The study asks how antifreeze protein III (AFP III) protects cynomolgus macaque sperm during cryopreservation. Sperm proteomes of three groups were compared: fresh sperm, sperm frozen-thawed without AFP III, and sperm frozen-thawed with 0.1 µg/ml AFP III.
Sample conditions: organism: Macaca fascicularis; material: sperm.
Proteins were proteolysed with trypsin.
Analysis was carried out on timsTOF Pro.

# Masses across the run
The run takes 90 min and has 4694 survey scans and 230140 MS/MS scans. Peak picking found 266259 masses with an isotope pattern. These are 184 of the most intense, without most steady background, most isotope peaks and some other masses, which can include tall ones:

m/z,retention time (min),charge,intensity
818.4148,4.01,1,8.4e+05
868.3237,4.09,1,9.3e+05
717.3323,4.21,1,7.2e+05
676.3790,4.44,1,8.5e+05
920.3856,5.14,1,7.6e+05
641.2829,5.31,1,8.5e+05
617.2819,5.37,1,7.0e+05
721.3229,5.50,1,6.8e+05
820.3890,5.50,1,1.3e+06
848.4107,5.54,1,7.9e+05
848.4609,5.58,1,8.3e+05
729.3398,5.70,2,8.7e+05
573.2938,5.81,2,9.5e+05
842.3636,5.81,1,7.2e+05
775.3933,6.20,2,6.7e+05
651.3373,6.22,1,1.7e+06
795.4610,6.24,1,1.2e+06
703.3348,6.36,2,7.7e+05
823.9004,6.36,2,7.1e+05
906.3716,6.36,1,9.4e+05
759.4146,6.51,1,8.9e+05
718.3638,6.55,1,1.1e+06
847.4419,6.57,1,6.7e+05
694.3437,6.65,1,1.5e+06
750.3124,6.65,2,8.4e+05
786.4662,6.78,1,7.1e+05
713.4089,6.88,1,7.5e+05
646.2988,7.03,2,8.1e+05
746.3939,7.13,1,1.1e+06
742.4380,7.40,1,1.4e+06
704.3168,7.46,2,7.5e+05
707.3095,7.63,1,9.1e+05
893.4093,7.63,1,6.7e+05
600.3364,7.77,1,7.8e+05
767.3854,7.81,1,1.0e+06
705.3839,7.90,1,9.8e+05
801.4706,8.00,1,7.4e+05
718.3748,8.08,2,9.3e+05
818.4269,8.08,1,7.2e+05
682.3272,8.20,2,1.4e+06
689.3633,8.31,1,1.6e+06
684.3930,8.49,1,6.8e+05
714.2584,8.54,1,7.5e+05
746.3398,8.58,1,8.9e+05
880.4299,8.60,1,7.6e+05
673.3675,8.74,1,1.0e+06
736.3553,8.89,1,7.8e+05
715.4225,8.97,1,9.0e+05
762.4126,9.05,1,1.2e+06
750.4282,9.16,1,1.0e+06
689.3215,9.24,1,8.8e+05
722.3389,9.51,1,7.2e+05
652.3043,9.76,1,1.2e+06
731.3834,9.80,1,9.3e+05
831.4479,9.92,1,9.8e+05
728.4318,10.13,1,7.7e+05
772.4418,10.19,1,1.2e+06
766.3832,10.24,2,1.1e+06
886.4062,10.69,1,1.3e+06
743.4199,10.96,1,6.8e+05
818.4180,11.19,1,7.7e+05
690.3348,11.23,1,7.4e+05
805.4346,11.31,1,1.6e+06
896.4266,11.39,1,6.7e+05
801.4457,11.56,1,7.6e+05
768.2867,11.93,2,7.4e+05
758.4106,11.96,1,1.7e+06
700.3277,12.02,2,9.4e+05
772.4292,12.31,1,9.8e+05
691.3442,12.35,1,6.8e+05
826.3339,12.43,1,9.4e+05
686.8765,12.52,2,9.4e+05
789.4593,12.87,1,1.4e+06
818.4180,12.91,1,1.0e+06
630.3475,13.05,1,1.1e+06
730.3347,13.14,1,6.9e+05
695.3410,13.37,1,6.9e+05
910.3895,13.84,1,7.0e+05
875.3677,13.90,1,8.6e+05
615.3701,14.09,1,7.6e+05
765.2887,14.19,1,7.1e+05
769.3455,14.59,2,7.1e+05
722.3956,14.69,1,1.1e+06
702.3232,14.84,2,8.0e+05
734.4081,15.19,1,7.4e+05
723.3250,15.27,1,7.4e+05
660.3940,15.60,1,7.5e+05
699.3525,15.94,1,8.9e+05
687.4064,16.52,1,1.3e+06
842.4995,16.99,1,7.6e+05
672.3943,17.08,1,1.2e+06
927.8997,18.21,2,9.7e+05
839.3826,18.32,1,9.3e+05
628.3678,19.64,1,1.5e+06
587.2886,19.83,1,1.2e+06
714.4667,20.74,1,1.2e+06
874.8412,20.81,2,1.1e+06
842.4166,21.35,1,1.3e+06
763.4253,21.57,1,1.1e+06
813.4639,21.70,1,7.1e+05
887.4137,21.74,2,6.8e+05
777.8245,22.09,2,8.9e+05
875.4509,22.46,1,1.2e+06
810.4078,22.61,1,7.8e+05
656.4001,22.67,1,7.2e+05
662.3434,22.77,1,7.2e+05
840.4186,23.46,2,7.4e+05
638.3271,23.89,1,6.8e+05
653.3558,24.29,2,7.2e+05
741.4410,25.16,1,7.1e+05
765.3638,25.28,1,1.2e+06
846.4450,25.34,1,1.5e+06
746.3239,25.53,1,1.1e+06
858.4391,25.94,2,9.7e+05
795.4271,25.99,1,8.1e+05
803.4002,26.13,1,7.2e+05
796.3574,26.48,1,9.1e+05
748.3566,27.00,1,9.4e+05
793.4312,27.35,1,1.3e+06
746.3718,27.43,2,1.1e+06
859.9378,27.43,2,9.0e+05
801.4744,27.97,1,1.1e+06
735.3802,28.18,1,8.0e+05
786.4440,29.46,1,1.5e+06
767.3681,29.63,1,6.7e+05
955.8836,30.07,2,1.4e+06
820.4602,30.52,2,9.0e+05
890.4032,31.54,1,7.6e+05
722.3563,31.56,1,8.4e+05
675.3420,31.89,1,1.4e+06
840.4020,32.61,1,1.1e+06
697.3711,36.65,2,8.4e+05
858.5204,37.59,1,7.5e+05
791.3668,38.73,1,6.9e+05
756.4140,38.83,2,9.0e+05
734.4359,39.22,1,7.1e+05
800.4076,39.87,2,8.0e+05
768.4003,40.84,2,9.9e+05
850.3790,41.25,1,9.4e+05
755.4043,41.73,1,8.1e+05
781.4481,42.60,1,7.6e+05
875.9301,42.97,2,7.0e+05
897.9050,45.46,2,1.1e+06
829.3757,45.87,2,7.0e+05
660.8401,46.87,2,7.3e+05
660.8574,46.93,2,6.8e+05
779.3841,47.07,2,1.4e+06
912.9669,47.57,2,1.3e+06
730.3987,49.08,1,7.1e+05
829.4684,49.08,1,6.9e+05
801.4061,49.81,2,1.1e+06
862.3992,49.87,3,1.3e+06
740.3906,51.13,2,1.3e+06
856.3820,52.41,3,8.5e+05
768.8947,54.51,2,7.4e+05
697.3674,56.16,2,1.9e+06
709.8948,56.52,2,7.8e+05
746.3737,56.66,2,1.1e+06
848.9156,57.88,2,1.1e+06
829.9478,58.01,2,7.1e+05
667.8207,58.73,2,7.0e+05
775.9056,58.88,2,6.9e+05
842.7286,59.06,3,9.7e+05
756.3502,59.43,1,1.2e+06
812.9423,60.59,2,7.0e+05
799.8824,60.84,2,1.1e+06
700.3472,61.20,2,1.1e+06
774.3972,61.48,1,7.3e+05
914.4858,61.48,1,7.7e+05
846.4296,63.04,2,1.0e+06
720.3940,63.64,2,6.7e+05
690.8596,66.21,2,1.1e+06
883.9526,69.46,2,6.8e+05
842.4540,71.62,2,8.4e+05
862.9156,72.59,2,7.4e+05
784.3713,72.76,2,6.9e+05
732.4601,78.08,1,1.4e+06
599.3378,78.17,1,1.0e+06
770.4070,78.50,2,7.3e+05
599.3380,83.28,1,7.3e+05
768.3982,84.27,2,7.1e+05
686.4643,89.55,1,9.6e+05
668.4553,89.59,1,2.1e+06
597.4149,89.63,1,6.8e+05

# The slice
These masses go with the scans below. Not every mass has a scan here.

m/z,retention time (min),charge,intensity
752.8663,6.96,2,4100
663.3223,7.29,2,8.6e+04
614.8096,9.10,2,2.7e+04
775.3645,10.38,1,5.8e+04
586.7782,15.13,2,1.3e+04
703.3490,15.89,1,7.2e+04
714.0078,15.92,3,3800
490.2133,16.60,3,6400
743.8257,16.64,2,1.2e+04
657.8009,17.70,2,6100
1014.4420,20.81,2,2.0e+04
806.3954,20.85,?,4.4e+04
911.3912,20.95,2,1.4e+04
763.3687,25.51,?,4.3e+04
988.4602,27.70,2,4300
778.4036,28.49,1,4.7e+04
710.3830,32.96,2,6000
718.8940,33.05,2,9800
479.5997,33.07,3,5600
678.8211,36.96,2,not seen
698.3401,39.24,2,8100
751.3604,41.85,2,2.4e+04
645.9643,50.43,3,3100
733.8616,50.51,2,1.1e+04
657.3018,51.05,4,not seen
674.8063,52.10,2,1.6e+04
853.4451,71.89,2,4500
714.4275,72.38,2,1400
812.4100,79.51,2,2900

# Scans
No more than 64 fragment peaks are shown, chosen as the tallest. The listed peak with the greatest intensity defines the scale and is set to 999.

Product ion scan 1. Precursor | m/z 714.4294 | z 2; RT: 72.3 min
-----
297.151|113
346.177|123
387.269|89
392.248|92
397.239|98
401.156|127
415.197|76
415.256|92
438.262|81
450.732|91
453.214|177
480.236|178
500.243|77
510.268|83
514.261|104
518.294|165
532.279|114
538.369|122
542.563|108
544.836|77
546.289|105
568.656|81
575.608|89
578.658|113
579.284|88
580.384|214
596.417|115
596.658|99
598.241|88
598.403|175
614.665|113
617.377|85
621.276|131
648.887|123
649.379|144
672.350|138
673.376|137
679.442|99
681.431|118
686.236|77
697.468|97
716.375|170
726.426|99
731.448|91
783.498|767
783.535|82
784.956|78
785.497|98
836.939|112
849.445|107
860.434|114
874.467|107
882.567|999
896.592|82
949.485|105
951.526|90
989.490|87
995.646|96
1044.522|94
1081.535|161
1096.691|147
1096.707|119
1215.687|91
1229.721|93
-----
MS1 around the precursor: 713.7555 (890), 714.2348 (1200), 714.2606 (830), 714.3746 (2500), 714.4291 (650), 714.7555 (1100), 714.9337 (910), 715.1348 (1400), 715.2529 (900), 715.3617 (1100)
Fragment matches: 387.269 = y3, 783.498 = y7, 392.248 = y7(2+), 882.567 = y8, 995.646 = y9, 1096.707 = y10, 546.289 = b5, 679.442 = y6-17, 648.887 = y12-18(2+), 649.379 = y12-17(2+), 415.197 = b4-18, 518.294 = a5, 346.177 = internal-MTL, 397.239 = internal-SVPL
Suggested sequence: ISMTLVSVPLIVR [0.90]

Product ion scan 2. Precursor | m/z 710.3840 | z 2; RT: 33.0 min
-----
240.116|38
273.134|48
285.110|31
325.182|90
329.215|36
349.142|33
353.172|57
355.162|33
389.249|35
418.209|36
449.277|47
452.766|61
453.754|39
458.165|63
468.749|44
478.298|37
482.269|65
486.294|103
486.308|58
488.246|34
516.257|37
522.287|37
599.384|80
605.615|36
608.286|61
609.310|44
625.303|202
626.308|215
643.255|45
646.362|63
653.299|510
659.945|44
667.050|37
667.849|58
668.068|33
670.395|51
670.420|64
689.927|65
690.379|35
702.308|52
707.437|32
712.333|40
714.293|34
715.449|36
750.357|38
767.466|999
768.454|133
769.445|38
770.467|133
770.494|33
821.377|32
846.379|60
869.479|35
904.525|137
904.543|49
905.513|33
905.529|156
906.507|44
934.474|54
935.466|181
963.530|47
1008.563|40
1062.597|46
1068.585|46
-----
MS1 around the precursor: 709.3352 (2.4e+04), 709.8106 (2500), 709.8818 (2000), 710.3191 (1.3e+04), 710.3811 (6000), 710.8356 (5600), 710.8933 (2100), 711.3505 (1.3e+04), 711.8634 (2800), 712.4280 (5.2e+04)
Fragment matches: 389.249 = y3, 486.308 = y4, 599.384 = y5, 670.420 = y6, 767.466 = y7, 904.543 = y8, 452.766 = y8(2+), 653.299 = b5, 750.357 = b6, 821.377 = b7, 934.474 = b8, 516.257 = b9(2+), 646.362 = y11-17(2+), 325.182 = a3, 625.303 = a5
Suggested sequence: [Gln->pyro-Glu]-QQLYHPALPTLR [0.99]

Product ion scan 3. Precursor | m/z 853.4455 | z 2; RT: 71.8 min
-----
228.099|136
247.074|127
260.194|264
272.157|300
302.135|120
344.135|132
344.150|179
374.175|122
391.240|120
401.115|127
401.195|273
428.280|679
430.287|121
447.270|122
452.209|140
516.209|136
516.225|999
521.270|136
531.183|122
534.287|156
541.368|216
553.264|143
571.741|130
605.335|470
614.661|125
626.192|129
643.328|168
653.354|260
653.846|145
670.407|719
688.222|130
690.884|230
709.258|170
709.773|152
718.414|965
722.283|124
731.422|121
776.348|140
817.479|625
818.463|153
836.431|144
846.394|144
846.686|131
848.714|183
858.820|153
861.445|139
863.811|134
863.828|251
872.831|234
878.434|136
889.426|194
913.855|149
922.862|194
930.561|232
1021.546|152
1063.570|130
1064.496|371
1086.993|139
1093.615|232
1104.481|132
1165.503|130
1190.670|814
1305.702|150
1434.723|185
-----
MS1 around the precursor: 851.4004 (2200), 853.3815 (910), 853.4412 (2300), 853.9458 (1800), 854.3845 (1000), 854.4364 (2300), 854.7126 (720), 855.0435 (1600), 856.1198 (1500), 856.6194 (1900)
Fragment matches: 260.194 = y2, 428.280 = y4, 541.368 = y5, 670.407 = y6, 817.479 = y7, 930.561 = y8, 1093.615 = y9, 1190.670 = y10, 1305.702 = y11, 653.354 = y11(2+), 1434.723 = y12, 272.157 = b3, 401.195 = b4, 516.225 = b5, 776.348 = b7, 889.426 = b8, 521.270 = internal-PYLF, 553.264 = internal-YLFE
Suggested sequence: TAVEDPYLFELPALK [0.99]

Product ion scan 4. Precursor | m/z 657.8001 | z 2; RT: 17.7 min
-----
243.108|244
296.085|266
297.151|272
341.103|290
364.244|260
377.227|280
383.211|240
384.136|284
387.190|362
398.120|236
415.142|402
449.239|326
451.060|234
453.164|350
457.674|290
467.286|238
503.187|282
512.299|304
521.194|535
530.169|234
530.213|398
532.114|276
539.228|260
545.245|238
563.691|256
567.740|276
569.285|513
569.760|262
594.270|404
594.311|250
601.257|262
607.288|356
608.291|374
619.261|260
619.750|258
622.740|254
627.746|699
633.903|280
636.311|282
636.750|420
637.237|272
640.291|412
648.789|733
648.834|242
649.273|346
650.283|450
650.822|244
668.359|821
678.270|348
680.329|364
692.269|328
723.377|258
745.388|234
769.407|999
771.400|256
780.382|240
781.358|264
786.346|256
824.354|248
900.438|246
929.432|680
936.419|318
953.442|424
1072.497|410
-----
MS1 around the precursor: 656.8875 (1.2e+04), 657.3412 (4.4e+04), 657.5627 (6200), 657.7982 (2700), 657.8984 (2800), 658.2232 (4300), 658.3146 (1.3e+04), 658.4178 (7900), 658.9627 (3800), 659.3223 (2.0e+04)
Fragment matches: 383.211 = y3, 569.285 = y4, 668.359 = y5, 769.407 = y6, 900.438 = y7, 1072.497 = y9, 243.108 = b2, 341.103 = b3-17, 648.789 = parent-18(2+)
Suggested sequence: QNDGMTVWHAR [0.99]

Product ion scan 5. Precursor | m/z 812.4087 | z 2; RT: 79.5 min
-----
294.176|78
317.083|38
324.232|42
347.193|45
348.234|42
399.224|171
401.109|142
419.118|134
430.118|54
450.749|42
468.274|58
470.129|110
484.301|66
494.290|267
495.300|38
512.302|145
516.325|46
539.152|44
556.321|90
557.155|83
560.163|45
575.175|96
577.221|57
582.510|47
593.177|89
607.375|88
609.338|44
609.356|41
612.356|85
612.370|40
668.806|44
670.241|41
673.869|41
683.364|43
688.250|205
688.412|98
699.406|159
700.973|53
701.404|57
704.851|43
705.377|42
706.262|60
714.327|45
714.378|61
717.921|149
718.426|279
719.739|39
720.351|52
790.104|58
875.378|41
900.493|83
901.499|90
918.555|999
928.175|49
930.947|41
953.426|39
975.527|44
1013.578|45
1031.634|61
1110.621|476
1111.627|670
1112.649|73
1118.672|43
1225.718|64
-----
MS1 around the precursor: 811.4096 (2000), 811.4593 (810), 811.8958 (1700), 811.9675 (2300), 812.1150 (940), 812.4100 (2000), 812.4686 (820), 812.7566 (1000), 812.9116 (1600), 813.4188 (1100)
Fragment matches: 294.176 = y2, 494.290 = y4, 607.375 = y5, 918.555 = y8, 1031.634 = y9, 516.325 = y9(2+), 1118.672 = y10, 683.364 = y12(2+), 419.118 = b3, 593.177 = b5, 706.262 = b6, 401.109 = b3-18, 575.175 = b5-18, 688.250 = b6-18, 512.302 = internal-PTLLS
Suggested sequence: EEC[Carbamidomethyl]SSIPTLLSLFK [0.99]

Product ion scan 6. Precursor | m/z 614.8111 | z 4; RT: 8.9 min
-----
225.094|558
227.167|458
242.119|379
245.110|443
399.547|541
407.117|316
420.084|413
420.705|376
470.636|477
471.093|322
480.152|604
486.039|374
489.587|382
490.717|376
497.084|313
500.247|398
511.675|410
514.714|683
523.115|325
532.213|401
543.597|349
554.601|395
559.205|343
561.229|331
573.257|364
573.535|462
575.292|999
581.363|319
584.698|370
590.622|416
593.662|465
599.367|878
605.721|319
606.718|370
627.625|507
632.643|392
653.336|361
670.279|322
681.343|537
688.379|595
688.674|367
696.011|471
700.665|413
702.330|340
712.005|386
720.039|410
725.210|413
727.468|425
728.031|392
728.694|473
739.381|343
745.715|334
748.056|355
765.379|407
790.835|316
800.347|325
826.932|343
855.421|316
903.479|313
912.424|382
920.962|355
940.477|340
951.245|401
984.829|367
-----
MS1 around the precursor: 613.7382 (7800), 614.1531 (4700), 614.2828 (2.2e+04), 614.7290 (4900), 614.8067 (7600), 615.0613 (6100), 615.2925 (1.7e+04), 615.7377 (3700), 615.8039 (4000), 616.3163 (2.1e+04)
Fragment matches: no ion series assigned
Suggested sequence: no confident match

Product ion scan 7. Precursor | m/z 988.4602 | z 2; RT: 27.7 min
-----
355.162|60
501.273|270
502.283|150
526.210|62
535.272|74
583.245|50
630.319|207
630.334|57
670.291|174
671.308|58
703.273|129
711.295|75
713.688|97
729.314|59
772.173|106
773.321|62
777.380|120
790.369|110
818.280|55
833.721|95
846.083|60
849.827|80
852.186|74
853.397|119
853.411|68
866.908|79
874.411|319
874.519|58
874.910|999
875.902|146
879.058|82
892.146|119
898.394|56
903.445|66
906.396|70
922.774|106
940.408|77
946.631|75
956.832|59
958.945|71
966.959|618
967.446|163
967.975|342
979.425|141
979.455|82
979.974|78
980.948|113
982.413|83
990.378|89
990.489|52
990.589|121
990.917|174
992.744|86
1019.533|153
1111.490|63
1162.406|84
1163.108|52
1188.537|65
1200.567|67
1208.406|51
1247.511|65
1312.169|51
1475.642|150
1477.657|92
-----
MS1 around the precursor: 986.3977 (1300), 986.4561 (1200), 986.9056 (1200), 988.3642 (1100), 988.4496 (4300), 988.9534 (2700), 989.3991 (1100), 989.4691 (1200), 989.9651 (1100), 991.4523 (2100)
Fragment matches: 501.273 = y5, 630.319 = y6, 777.380 = y7, 1019.533 = y9, 790.369 = y15(2+), 874.411 = y17(2+), 670.291 = b7, 1475.642 = b14, 1111.490 = b11-17, 729.314 = b14-18(2+), 979.455 = parent-18(2+), 979.974 = parent-17(2+)
Suggested sequence: VEPADASGTEK[Carbamyl]AFEPATGR [0.35]; else none of these [0.65]

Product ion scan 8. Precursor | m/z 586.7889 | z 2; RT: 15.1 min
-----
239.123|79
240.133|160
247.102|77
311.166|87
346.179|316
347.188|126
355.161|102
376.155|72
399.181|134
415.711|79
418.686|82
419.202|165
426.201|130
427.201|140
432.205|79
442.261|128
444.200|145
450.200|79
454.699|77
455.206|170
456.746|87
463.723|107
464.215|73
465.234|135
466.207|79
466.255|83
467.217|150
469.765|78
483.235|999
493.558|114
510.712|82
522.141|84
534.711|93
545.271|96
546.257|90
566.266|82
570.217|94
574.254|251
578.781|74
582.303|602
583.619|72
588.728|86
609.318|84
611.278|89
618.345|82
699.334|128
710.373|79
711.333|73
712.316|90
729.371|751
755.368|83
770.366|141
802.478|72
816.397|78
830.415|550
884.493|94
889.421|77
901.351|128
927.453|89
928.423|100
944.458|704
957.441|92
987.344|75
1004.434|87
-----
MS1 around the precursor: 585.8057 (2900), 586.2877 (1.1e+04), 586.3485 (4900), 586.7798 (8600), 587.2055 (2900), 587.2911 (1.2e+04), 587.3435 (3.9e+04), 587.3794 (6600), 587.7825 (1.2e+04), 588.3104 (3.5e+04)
Fragment matches: 346.179 = y3, 483.235 = y4, 582.303 = y5, 729.371 = y6, 830.415 = y7, 415.711 = y7(2+), 944.458 = y8, 444.200 = b4, 466.207 = y4-17, 463.723 = y8-18(2+), 464.215 = y8-17(2+)
Suggested sequence: DINTFVHGNR [0.99]

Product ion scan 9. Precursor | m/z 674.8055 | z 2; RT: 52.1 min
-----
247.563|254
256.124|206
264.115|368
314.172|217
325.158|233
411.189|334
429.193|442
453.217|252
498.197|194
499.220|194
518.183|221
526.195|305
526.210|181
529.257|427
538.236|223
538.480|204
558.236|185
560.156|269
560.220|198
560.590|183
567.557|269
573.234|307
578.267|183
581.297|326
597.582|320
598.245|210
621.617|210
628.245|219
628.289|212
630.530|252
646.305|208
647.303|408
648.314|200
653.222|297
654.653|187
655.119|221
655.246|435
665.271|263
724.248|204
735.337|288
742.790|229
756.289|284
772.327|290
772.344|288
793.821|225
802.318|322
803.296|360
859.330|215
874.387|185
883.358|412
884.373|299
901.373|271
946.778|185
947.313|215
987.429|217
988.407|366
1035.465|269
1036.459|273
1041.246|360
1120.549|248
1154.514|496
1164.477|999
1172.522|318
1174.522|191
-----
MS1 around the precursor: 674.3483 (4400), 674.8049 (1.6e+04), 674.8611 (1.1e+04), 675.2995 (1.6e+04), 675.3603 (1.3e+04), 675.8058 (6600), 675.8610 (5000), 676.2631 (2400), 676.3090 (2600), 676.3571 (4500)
Fragment matches: 264.115 = y3, 647.303 = y6, 1164.477 = y10, 314.172 = b3, 429.193 = b4, 1172.522 = b10, 411.189 = b4-18, 1154.514 = b10-18, 518.183 = internal-EDWS, 526.195 = internal-DWSH, 558.236 = internal-WSHF
Suggested sequence: AIEDWSHFVSSA [0.99]

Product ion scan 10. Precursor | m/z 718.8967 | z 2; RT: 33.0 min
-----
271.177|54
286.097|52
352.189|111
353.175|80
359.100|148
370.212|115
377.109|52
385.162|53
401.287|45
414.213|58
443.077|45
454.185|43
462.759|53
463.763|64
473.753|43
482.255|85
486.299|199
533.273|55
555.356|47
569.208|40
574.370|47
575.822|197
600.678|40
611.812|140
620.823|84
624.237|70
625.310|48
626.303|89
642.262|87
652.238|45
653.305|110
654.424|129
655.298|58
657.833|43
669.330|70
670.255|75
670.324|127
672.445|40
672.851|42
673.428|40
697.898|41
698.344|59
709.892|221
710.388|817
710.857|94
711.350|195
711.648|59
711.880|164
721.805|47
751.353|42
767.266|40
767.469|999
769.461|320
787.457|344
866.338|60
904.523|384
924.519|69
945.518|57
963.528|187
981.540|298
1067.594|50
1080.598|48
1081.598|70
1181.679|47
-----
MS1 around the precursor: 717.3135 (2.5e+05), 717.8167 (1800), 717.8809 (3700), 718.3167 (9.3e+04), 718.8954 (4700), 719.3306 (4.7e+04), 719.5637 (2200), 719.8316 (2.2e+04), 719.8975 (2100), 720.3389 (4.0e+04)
Relative to scan 2, the neutral mass is about 17.03 Da heavier. Shared peaks include that scan's y4, y7 and y8. Shifted by that mass: that scan's b5 to 670.324.
Fragment matches: 486.299 = y4, 767.469 = y7, 904.523 = y8, 1067.594 = y9, 370.212 = b3, 533.273 = b4, 670.324 = b5, 271.177 = y2-17, 352.189 = b3-18, 353.175 = b3-17, 653.305 = b5-17, 709.892 = parent-18(2+), 710.388 = parent-17(2+), 414.213 = internal-LYH
Suggested sequence: QQLYHPALPTLR [0.90]

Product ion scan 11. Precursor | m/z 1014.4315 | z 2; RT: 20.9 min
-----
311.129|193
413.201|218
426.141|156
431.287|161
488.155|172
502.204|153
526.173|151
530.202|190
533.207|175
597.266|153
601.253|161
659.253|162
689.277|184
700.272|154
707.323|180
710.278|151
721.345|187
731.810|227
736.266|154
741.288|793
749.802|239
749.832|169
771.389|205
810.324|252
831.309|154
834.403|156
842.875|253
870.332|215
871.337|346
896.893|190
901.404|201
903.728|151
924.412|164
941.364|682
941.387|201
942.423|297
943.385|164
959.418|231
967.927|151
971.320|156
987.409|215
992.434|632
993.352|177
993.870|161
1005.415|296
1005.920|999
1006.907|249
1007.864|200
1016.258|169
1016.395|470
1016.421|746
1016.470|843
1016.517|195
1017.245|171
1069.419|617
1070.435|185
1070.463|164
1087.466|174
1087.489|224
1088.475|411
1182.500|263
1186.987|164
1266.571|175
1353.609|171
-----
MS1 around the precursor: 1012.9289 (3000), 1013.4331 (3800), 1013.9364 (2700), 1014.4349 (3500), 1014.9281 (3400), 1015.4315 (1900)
Fragment matches: 741.288 = y5, 870.332 = y6, 941.387 = y7, 1069.419 = y8, 1182.500 = y9, 749.832 = y12(2+), 530.202 = b5, 959.418 = b9, 1087.489 = b10, 1070.463 = b10-17, 502.204 = a5, 1005.415 = parent-18(2+), 1005.920 = parent-17(2+)
Suggested sequence: EAEEAQSTLQAEC[Carbamidomethyl]DQYR [0.90]

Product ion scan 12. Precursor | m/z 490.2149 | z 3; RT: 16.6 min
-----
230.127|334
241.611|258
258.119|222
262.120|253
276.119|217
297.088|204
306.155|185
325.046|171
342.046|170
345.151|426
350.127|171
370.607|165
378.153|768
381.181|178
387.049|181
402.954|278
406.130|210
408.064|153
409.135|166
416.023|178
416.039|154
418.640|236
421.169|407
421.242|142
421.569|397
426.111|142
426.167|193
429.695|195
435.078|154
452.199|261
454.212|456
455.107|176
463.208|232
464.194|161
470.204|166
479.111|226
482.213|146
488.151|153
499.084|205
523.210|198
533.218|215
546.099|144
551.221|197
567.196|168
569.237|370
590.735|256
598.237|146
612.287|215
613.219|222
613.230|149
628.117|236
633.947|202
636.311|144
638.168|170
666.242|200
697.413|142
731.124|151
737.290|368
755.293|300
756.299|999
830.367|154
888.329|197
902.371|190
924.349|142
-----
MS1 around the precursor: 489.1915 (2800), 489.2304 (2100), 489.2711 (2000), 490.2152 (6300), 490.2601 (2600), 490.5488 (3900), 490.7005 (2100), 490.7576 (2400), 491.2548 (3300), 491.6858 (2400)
Fragment matches: 345.151 = b3, 482.213 = b4, 241.611 = b4(2+), 569.237 = b5, 755.293 = b7, 378.153 = b7(2+), 902.371 = b8, 533.218 = b9(2+), 590.735 = b10(2+), 258.119 = b2-18, 464.194 = b4-18, 551.221 = b5-18, 276.119 = b5-18(2+), 737.290 = b7-18, 454.212 = a4, 421.169 = internal-SADF
Suggested sequence: QFS[Dehydrated]HSADFYDAAK [0.40]; else QFSHS[Dehydrated]ADFYDAAK [0.20]; else QFSHSAD[Dehydrated]FYDAAK [0.15]; else none of these [0.25]

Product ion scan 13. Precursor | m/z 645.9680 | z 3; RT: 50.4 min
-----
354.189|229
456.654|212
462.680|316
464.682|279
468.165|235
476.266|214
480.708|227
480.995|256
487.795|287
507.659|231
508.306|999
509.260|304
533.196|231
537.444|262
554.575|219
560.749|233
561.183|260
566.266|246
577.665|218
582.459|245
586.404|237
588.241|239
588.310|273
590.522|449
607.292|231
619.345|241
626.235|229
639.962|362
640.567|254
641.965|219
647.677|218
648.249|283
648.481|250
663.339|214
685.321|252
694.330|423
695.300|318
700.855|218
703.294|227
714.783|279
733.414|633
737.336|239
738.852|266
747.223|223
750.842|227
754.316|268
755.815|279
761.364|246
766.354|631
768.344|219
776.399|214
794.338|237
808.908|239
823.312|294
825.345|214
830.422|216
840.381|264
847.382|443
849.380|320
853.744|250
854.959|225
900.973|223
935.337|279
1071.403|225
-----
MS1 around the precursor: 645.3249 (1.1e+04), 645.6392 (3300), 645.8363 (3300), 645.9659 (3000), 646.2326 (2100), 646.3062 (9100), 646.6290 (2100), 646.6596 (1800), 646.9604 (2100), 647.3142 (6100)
Fragment matches: no ion series assigned
Suggested sequence: unidentified

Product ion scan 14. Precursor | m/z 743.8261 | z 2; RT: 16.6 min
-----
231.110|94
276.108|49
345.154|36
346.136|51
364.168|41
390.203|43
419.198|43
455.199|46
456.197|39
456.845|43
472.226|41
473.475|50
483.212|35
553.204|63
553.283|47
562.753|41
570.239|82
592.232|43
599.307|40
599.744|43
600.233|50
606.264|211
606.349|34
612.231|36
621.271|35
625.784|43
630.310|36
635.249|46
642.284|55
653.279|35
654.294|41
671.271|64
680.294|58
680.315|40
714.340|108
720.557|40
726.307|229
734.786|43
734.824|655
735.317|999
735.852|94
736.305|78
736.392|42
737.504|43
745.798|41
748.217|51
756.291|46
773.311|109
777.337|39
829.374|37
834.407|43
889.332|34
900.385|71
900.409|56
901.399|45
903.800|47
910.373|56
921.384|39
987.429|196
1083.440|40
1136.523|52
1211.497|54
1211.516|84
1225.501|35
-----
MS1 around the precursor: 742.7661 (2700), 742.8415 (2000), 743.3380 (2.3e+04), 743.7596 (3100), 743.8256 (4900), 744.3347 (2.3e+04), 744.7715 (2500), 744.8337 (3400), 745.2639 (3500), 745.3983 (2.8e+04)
Fragment matches: 714.340 = y6, 829.374 = y7, 900.409 = y8, 987.429 = y9, 562.753 = y10(2+), 1211.516 = y11, 606.264 = y11(2+), 773.311 = b7, 1083.440 = b9, 599.744 = b10(2+), 635.249 = b11(2+), 345.154 = b3-18, 346.136 = b3-17, 570.239 = b5-17, 756.291 = b7-17, 734.824 = parent-18(2+), 735.317 = parent-17(2+)
Suggested sequence: QFSHSADFYDAAK [0.99]

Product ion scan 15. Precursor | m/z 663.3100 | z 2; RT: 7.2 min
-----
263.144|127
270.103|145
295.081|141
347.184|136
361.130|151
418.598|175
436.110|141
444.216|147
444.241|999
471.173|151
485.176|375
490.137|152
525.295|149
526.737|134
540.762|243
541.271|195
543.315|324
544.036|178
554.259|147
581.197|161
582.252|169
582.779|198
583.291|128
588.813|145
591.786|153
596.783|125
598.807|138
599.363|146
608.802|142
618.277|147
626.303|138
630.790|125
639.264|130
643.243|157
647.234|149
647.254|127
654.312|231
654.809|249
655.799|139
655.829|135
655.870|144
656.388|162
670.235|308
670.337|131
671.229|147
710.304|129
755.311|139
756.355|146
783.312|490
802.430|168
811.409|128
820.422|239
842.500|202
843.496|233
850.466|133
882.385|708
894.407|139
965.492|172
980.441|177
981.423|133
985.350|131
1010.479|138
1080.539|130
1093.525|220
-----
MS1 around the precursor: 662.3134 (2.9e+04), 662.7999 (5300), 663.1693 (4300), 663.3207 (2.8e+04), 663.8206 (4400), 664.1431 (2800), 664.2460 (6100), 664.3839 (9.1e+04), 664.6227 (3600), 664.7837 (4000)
Fragment matches: 347.184 = y3, 444.241 = y4, 543.315 = y5, 656.388 = y6, 850.466 = y8, 965.492 = y9, 540.762 = y10(2+), 361.130 = b4, 670.235 = b7, 783.312 = b8, 882.385 = b9, 525.295 = y5-18, 582.779 = y11-17(2+), 654.312 = parent-18(2+), 654.809 = parent-17(2+)
Suggested sequence: GSTDDGHLVPAEK [0.99]

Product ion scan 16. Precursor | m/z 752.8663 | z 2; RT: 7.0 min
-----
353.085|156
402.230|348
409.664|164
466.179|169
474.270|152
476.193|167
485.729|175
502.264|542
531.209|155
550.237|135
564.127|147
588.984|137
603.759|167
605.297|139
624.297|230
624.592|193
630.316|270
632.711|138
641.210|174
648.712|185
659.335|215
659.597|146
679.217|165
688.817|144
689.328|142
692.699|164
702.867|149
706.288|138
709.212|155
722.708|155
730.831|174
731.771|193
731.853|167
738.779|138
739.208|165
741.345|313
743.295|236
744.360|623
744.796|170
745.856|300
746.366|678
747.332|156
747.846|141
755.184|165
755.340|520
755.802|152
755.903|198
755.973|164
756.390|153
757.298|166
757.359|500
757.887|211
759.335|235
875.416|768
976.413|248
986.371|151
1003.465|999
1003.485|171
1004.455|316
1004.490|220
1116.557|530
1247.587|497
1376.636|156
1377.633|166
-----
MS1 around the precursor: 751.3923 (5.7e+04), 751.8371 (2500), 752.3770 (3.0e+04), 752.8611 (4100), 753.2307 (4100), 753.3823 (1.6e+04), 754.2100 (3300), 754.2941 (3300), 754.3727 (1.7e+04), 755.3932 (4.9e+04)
Fragment matches: 659.335 = y5, 746.366 = y6, 875.416 = y7, 1003.485 = y8, 1116.557 = y9, 1247.587 = y10, 624.297 = y10(2+), 1376.636 = y11, 688.817 = y11(2+), 502.264 = b4, 630.316 = b5, 741.345 = b6-18, 474.270 = a4, 744.360 = parent-17(2+), 1377.633 = y11 13C
Suggested sequence: KEMIQESEQQVR [0.99]

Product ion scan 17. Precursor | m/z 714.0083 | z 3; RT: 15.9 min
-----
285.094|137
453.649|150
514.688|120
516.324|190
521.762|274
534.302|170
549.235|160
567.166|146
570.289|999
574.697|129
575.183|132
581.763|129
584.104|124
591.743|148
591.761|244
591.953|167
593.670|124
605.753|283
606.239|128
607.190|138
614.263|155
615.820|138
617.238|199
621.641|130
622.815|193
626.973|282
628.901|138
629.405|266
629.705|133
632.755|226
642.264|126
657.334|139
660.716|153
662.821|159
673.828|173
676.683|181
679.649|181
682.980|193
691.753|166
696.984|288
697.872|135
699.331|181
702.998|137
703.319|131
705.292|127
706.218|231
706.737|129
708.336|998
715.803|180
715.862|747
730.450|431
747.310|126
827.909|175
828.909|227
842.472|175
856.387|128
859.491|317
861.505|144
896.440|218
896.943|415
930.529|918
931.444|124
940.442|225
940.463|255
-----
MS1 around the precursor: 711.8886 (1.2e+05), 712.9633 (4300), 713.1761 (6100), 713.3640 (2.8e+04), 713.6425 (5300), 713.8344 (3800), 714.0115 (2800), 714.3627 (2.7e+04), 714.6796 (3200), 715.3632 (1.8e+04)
Fragment matches: 516.324 = y4, 629.405 = y5, 730.450 = y6, 859.491 = y7, 930.529 = y8, 534.302 = y9(2+), 615.820 = y10(2+), 827.909 = y14(2+), 896.440 = y15(2+), 626.973 = y16(3+), 605.753 = b10(2+), 842.472 = y7-17, 931.444 = y16-17(2+), 632.755 = b11-17(2+), 747.310 = b13-18(2+), 708.336 = parent-17(3+), 896.943 = y15(2+) 13C
Suggested sequence: NFSHGTHEYHAETIKNVR [0.90]

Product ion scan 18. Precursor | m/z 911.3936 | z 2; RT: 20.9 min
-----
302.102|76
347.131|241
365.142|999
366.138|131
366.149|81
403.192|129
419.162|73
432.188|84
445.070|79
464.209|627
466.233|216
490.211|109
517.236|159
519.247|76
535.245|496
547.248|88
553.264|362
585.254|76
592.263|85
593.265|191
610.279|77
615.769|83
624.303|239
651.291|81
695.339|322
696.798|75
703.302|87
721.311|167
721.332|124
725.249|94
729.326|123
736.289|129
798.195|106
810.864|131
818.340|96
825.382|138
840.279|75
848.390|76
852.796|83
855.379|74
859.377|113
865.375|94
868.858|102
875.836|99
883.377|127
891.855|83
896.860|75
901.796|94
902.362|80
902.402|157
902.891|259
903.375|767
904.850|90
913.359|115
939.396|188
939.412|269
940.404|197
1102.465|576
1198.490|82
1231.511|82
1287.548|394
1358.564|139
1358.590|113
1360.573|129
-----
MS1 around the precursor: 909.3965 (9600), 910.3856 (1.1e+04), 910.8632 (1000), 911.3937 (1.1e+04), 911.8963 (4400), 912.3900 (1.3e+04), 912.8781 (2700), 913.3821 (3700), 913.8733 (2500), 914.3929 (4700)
Fragment matches: 466.233 = y3, 553.264 = y4, 624.303 = y5, 695.339 = y6, 939.412 = y8, 1102.465 = y9, 615.769 = y10(2+), 1287.548 = y11, 1358.590 = y12, 729.326 = y13(2+), 810.864 = y14(2+), 365.142 = b3, 464.209 = b4, 535.245 = b5, 592.263 = b6, 883.377 = b8, 1198.490 = b11, 347.131 = b3-18, 517.236 = b5-18, 703.302 = b7-17, 865.375 = b8-18, 902.402 = parent-18(2+), 902.891 = parent-17(2+)
Suggested sequence: NSYVAGQYDEAASYQR [0.99]

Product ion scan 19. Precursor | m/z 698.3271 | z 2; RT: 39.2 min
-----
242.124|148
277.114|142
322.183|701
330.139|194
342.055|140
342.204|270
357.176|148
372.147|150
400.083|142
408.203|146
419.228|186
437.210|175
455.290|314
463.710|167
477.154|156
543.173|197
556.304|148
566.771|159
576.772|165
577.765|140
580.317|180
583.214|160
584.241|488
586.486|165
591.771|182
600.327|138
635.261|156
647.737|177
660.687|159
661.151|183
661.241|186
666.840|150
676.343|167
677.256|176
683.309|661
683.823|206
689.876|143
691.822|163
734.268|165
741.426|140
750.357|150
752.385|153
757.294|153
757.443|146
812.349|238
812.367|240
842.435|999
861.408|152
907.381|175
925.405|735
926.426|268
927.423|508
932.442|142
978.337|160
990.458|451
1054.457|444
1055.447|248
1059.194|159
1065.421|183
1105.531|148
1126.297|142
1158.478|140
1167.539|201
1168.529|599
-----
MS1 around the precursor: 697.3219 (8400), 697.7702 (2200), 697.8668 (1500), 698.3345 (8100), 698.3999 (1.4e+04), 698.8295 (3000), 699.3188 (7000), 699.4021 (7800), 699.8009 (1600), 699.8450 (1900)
Fragment matches: 322.183 = y2, 437.210 = y3, 584.241 = y4, 683.309 = y5, 925.405 = y7, 1054.457 = y8, 1167.539 = y9, 342.204 = b3, 861.408 = y7-64, 907.381 = y7-18, 990.458 = y8-64, 372.147 = internal-ENQ
Suggested sequence: DIIENQVM[Oxidation]DFR [0.99]

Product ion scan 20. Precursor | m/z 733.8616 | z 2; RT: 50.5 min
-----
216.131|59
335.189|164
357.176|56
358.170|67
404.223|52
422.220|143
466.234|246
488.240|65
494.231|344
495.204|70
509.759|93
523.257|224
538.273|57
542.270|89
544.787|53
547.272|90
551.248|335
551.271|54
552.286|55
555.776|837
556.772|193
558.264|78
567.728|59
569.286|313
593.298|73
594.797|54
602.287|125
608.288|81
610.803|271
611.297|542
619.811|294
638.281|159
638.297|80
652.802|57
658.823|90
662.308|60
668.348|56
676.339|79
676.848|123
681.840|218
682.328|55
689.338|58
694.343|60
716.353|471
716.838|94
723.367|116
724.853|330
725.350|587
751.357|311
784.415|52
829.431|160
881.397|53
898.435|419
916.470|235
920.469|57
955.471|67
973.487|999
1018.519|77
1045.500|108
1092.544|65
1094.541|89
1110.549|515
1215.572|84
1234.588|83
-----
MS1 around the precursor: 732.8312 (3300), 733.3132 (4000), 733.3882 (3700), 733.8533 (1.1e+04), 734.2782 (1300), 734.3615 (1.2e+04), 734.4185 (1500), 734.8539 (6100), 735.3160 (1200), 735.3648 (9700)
Fragment matches: 335.189 = y3, 422.220 = y4, 569.286 = y5, 716.353 = y6, 829.431 = y7, 916.470 = y8, 973.487 = y9, 1110.549 = y10, 555.776 = y10(2+), 619.811 = y11(2+), 676.339 = y12(2+), 357.176 = b3, 494.231 = b4, 551.248 = b5, 638.281 = b6, 751.357 = b7, 898.435 = b8, 1045.500 = b9, 523.257 = b9(2+), 216.131 = y2-18, 551.271 = y5-18, 955.471 = y9-18, 1092.544 = y10-18, 547.272 = y10-17(2+), 610.803 = y11-18(2+), 611.297 = y11-17(2+), 881.397 = b8-17, 558.264 = b10-17(2+), 1215.572 = b11-18, 608.288 = b11-18(2+), 466.234 = a4, 723.367 = a7, 724.853 = parent-18(2+), 725.350 = parent-17(2+)
Suggested sequence: DLQHGSLFFSTSK [0.99]

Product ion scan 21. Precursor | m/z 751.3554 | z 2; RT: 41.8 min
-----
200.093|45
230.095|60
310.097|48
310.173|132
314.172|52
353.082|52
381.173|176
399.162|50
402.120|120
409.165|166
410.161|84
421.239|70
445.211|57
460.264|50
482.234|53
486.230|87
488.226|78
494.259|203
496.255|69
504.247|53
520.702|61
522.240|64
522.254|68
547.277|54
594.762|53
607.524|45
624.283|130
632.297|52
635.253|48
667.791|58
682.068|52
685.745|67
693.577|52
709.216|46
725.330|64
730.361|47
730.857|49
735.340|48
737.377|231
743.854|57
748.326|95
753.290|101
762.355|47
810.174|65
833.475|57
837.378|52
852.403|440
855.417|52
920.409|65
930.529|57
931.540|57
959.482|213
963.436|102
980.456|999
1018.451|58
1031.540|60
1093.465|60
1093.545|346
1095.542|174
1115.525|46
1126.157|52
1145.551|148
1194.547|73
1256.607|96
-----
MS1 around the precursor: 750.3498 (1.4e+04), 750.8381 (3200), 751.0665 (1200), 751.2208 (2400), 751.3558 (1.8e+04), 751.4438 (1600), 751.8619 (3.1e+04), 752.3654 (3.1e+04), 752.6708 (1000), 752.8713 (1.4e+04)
Fragment matches: 310.173 = y2, 624.283 = y5, 737.377 = y6, 852.403 = y7, 980.456 = y8, 1093.545 = y9, 547.277 = y9(2+), 1256.607 = y10, 409.165 = b4, 522.254 = b5, 963.436 = y8-17, 504.247 = b5-18, 632.297 = b6-18, 381.173 = a4, 494.259 = a5
Suggested sequence: SSAYLQDIENAYK [0.99]

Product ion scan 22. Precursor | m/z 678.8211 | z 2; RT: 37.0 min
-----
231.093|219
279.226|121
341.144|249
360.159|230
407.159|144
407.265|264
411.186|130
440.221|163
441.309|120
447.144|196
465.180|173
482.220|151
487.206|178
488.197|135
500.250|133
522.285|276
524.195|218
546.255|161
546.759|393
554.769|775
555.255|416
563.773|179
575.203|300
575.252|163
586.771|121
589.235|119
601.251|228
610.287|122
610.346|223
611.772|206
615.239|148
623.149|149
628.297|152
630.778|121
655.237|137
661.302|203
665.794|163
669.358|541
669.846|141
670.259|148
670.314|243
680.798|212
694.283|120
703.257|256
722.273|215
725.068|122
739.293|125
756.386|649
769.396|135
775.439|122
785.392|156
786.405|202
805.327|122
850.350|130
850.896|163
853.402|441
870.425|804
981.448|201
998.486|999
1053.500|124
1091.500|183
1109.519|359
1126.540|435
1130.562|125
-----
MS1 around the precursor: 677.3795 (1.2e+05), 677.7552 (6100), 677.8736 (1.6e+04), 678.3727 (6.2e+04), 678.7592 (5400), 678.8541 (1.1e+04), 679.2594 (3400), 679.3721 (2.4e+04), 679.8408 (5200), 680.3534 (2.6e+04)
Fragment matches: 407.265 = y3, 522.285 = y4, 669.358 = y5, 756.386 = y6, 870.425 = y7, 998.486 = y8, 1126.540 = y9, 563.773 = y9(2+), 628.297 = y10(2+), 231.093 = b2, 487.206 = b4, 601.251 = b5, 853.402 = y7-17, 981.448 = y8-17, 1109.519 = y9-17, 554.769 = y9-18(2+), 555.255 = y9-17(2+), 341.144 = b3-18, 670.259 = b6-18, 670.314 = parent-17(2+)
Suggested sequence: TEQQNSFDFLK [0.99]

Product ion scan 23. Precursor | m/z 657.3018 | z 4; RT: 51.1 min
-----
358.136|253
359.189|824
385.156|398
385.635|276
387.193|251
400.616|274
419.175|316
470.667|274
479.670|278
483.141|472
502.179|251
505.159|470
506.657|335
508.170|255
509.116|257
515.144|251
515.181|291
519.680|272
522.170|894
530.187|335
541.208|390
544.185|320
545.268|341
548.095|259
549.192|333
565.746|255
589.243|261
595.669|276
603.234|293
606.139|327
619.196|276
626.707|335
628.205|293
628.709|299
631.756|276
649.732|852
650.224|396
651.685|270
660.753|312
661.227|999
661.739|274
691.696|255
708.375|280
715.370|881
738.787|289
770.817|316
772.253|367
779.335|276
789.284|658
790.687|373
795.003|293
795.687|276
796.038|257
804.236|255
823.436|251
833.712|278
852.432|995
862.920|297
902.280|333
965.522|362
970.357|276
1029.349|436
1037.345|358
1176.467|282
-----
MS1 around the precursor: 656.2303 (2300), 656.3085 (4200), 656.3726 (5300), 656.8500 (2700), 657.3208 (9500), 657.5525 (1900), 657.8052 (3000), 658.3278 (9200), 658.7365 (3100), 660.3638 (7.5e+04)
Fragment matches: 359.189 = y3, 545.268 = y4, 715.370 = y6, 852.432 = y7, 965.522 = y8, 862.920 = y14(2+), 795.687 = y19(3+)
Suggested sequence: IQNDC[Carbamidomethyl]RDPPDYWTIHGLWPDK [0.90]

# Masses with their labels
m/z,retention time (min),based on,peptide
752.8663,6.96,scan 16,KEMIQESEQQVR
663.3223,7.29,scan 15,GSTDDGHLVPAEK
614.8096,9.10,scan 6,no label
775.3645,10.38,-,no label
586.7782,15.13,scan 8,DINTFVHGNR
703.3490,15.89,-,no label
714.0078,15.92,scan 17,NFSHGTHEYHAETIKNVR
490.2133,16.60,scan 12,QFS[Dehydrated]HSADFYDAAK (only a guess)
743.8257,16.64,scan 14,QFSHSADFYDAAK
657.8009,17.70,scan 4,QNDGMTVWHAR
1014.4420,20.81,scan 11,EAEEAQSTLQAEC[Carbamidomethyl]DQYR
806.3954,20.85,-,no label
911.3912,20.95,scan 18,NSYVAGQYDEAASYQR
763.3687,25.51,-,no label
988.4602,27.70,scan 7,VEPADASGTEK[Carbamyl]AFEPATGR (only a guess)
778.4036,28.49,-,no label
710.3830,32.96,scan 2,[Gln->pyro-Glu]-QQLYHPALPTLR
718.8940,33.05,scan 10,QQLYHPALPTLR
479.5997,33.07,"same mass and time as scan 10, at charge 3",QQLYHPALPTLR
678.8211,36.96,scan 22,TEQQNSFDFLK
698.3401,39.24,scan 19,DIIENQVM[Oxidation]DFR
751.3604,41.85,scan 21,SSAYLQDIENAYK
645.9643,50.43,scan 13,no label
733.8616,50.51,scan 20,DLQHGSLFFSTSK
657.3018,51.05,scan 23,IQNDC[Carbamidomethyl]RDPPDYWTIHGLWPDK
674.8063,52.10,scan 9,AIEDWSHFVSSA
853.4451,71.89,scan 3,TAVEDPYLFELPALK
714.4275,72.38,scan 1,ISMTLVSVPLIVR
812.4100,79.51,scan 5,EEC[Carbamidomethyl]SSIPTLLSLFK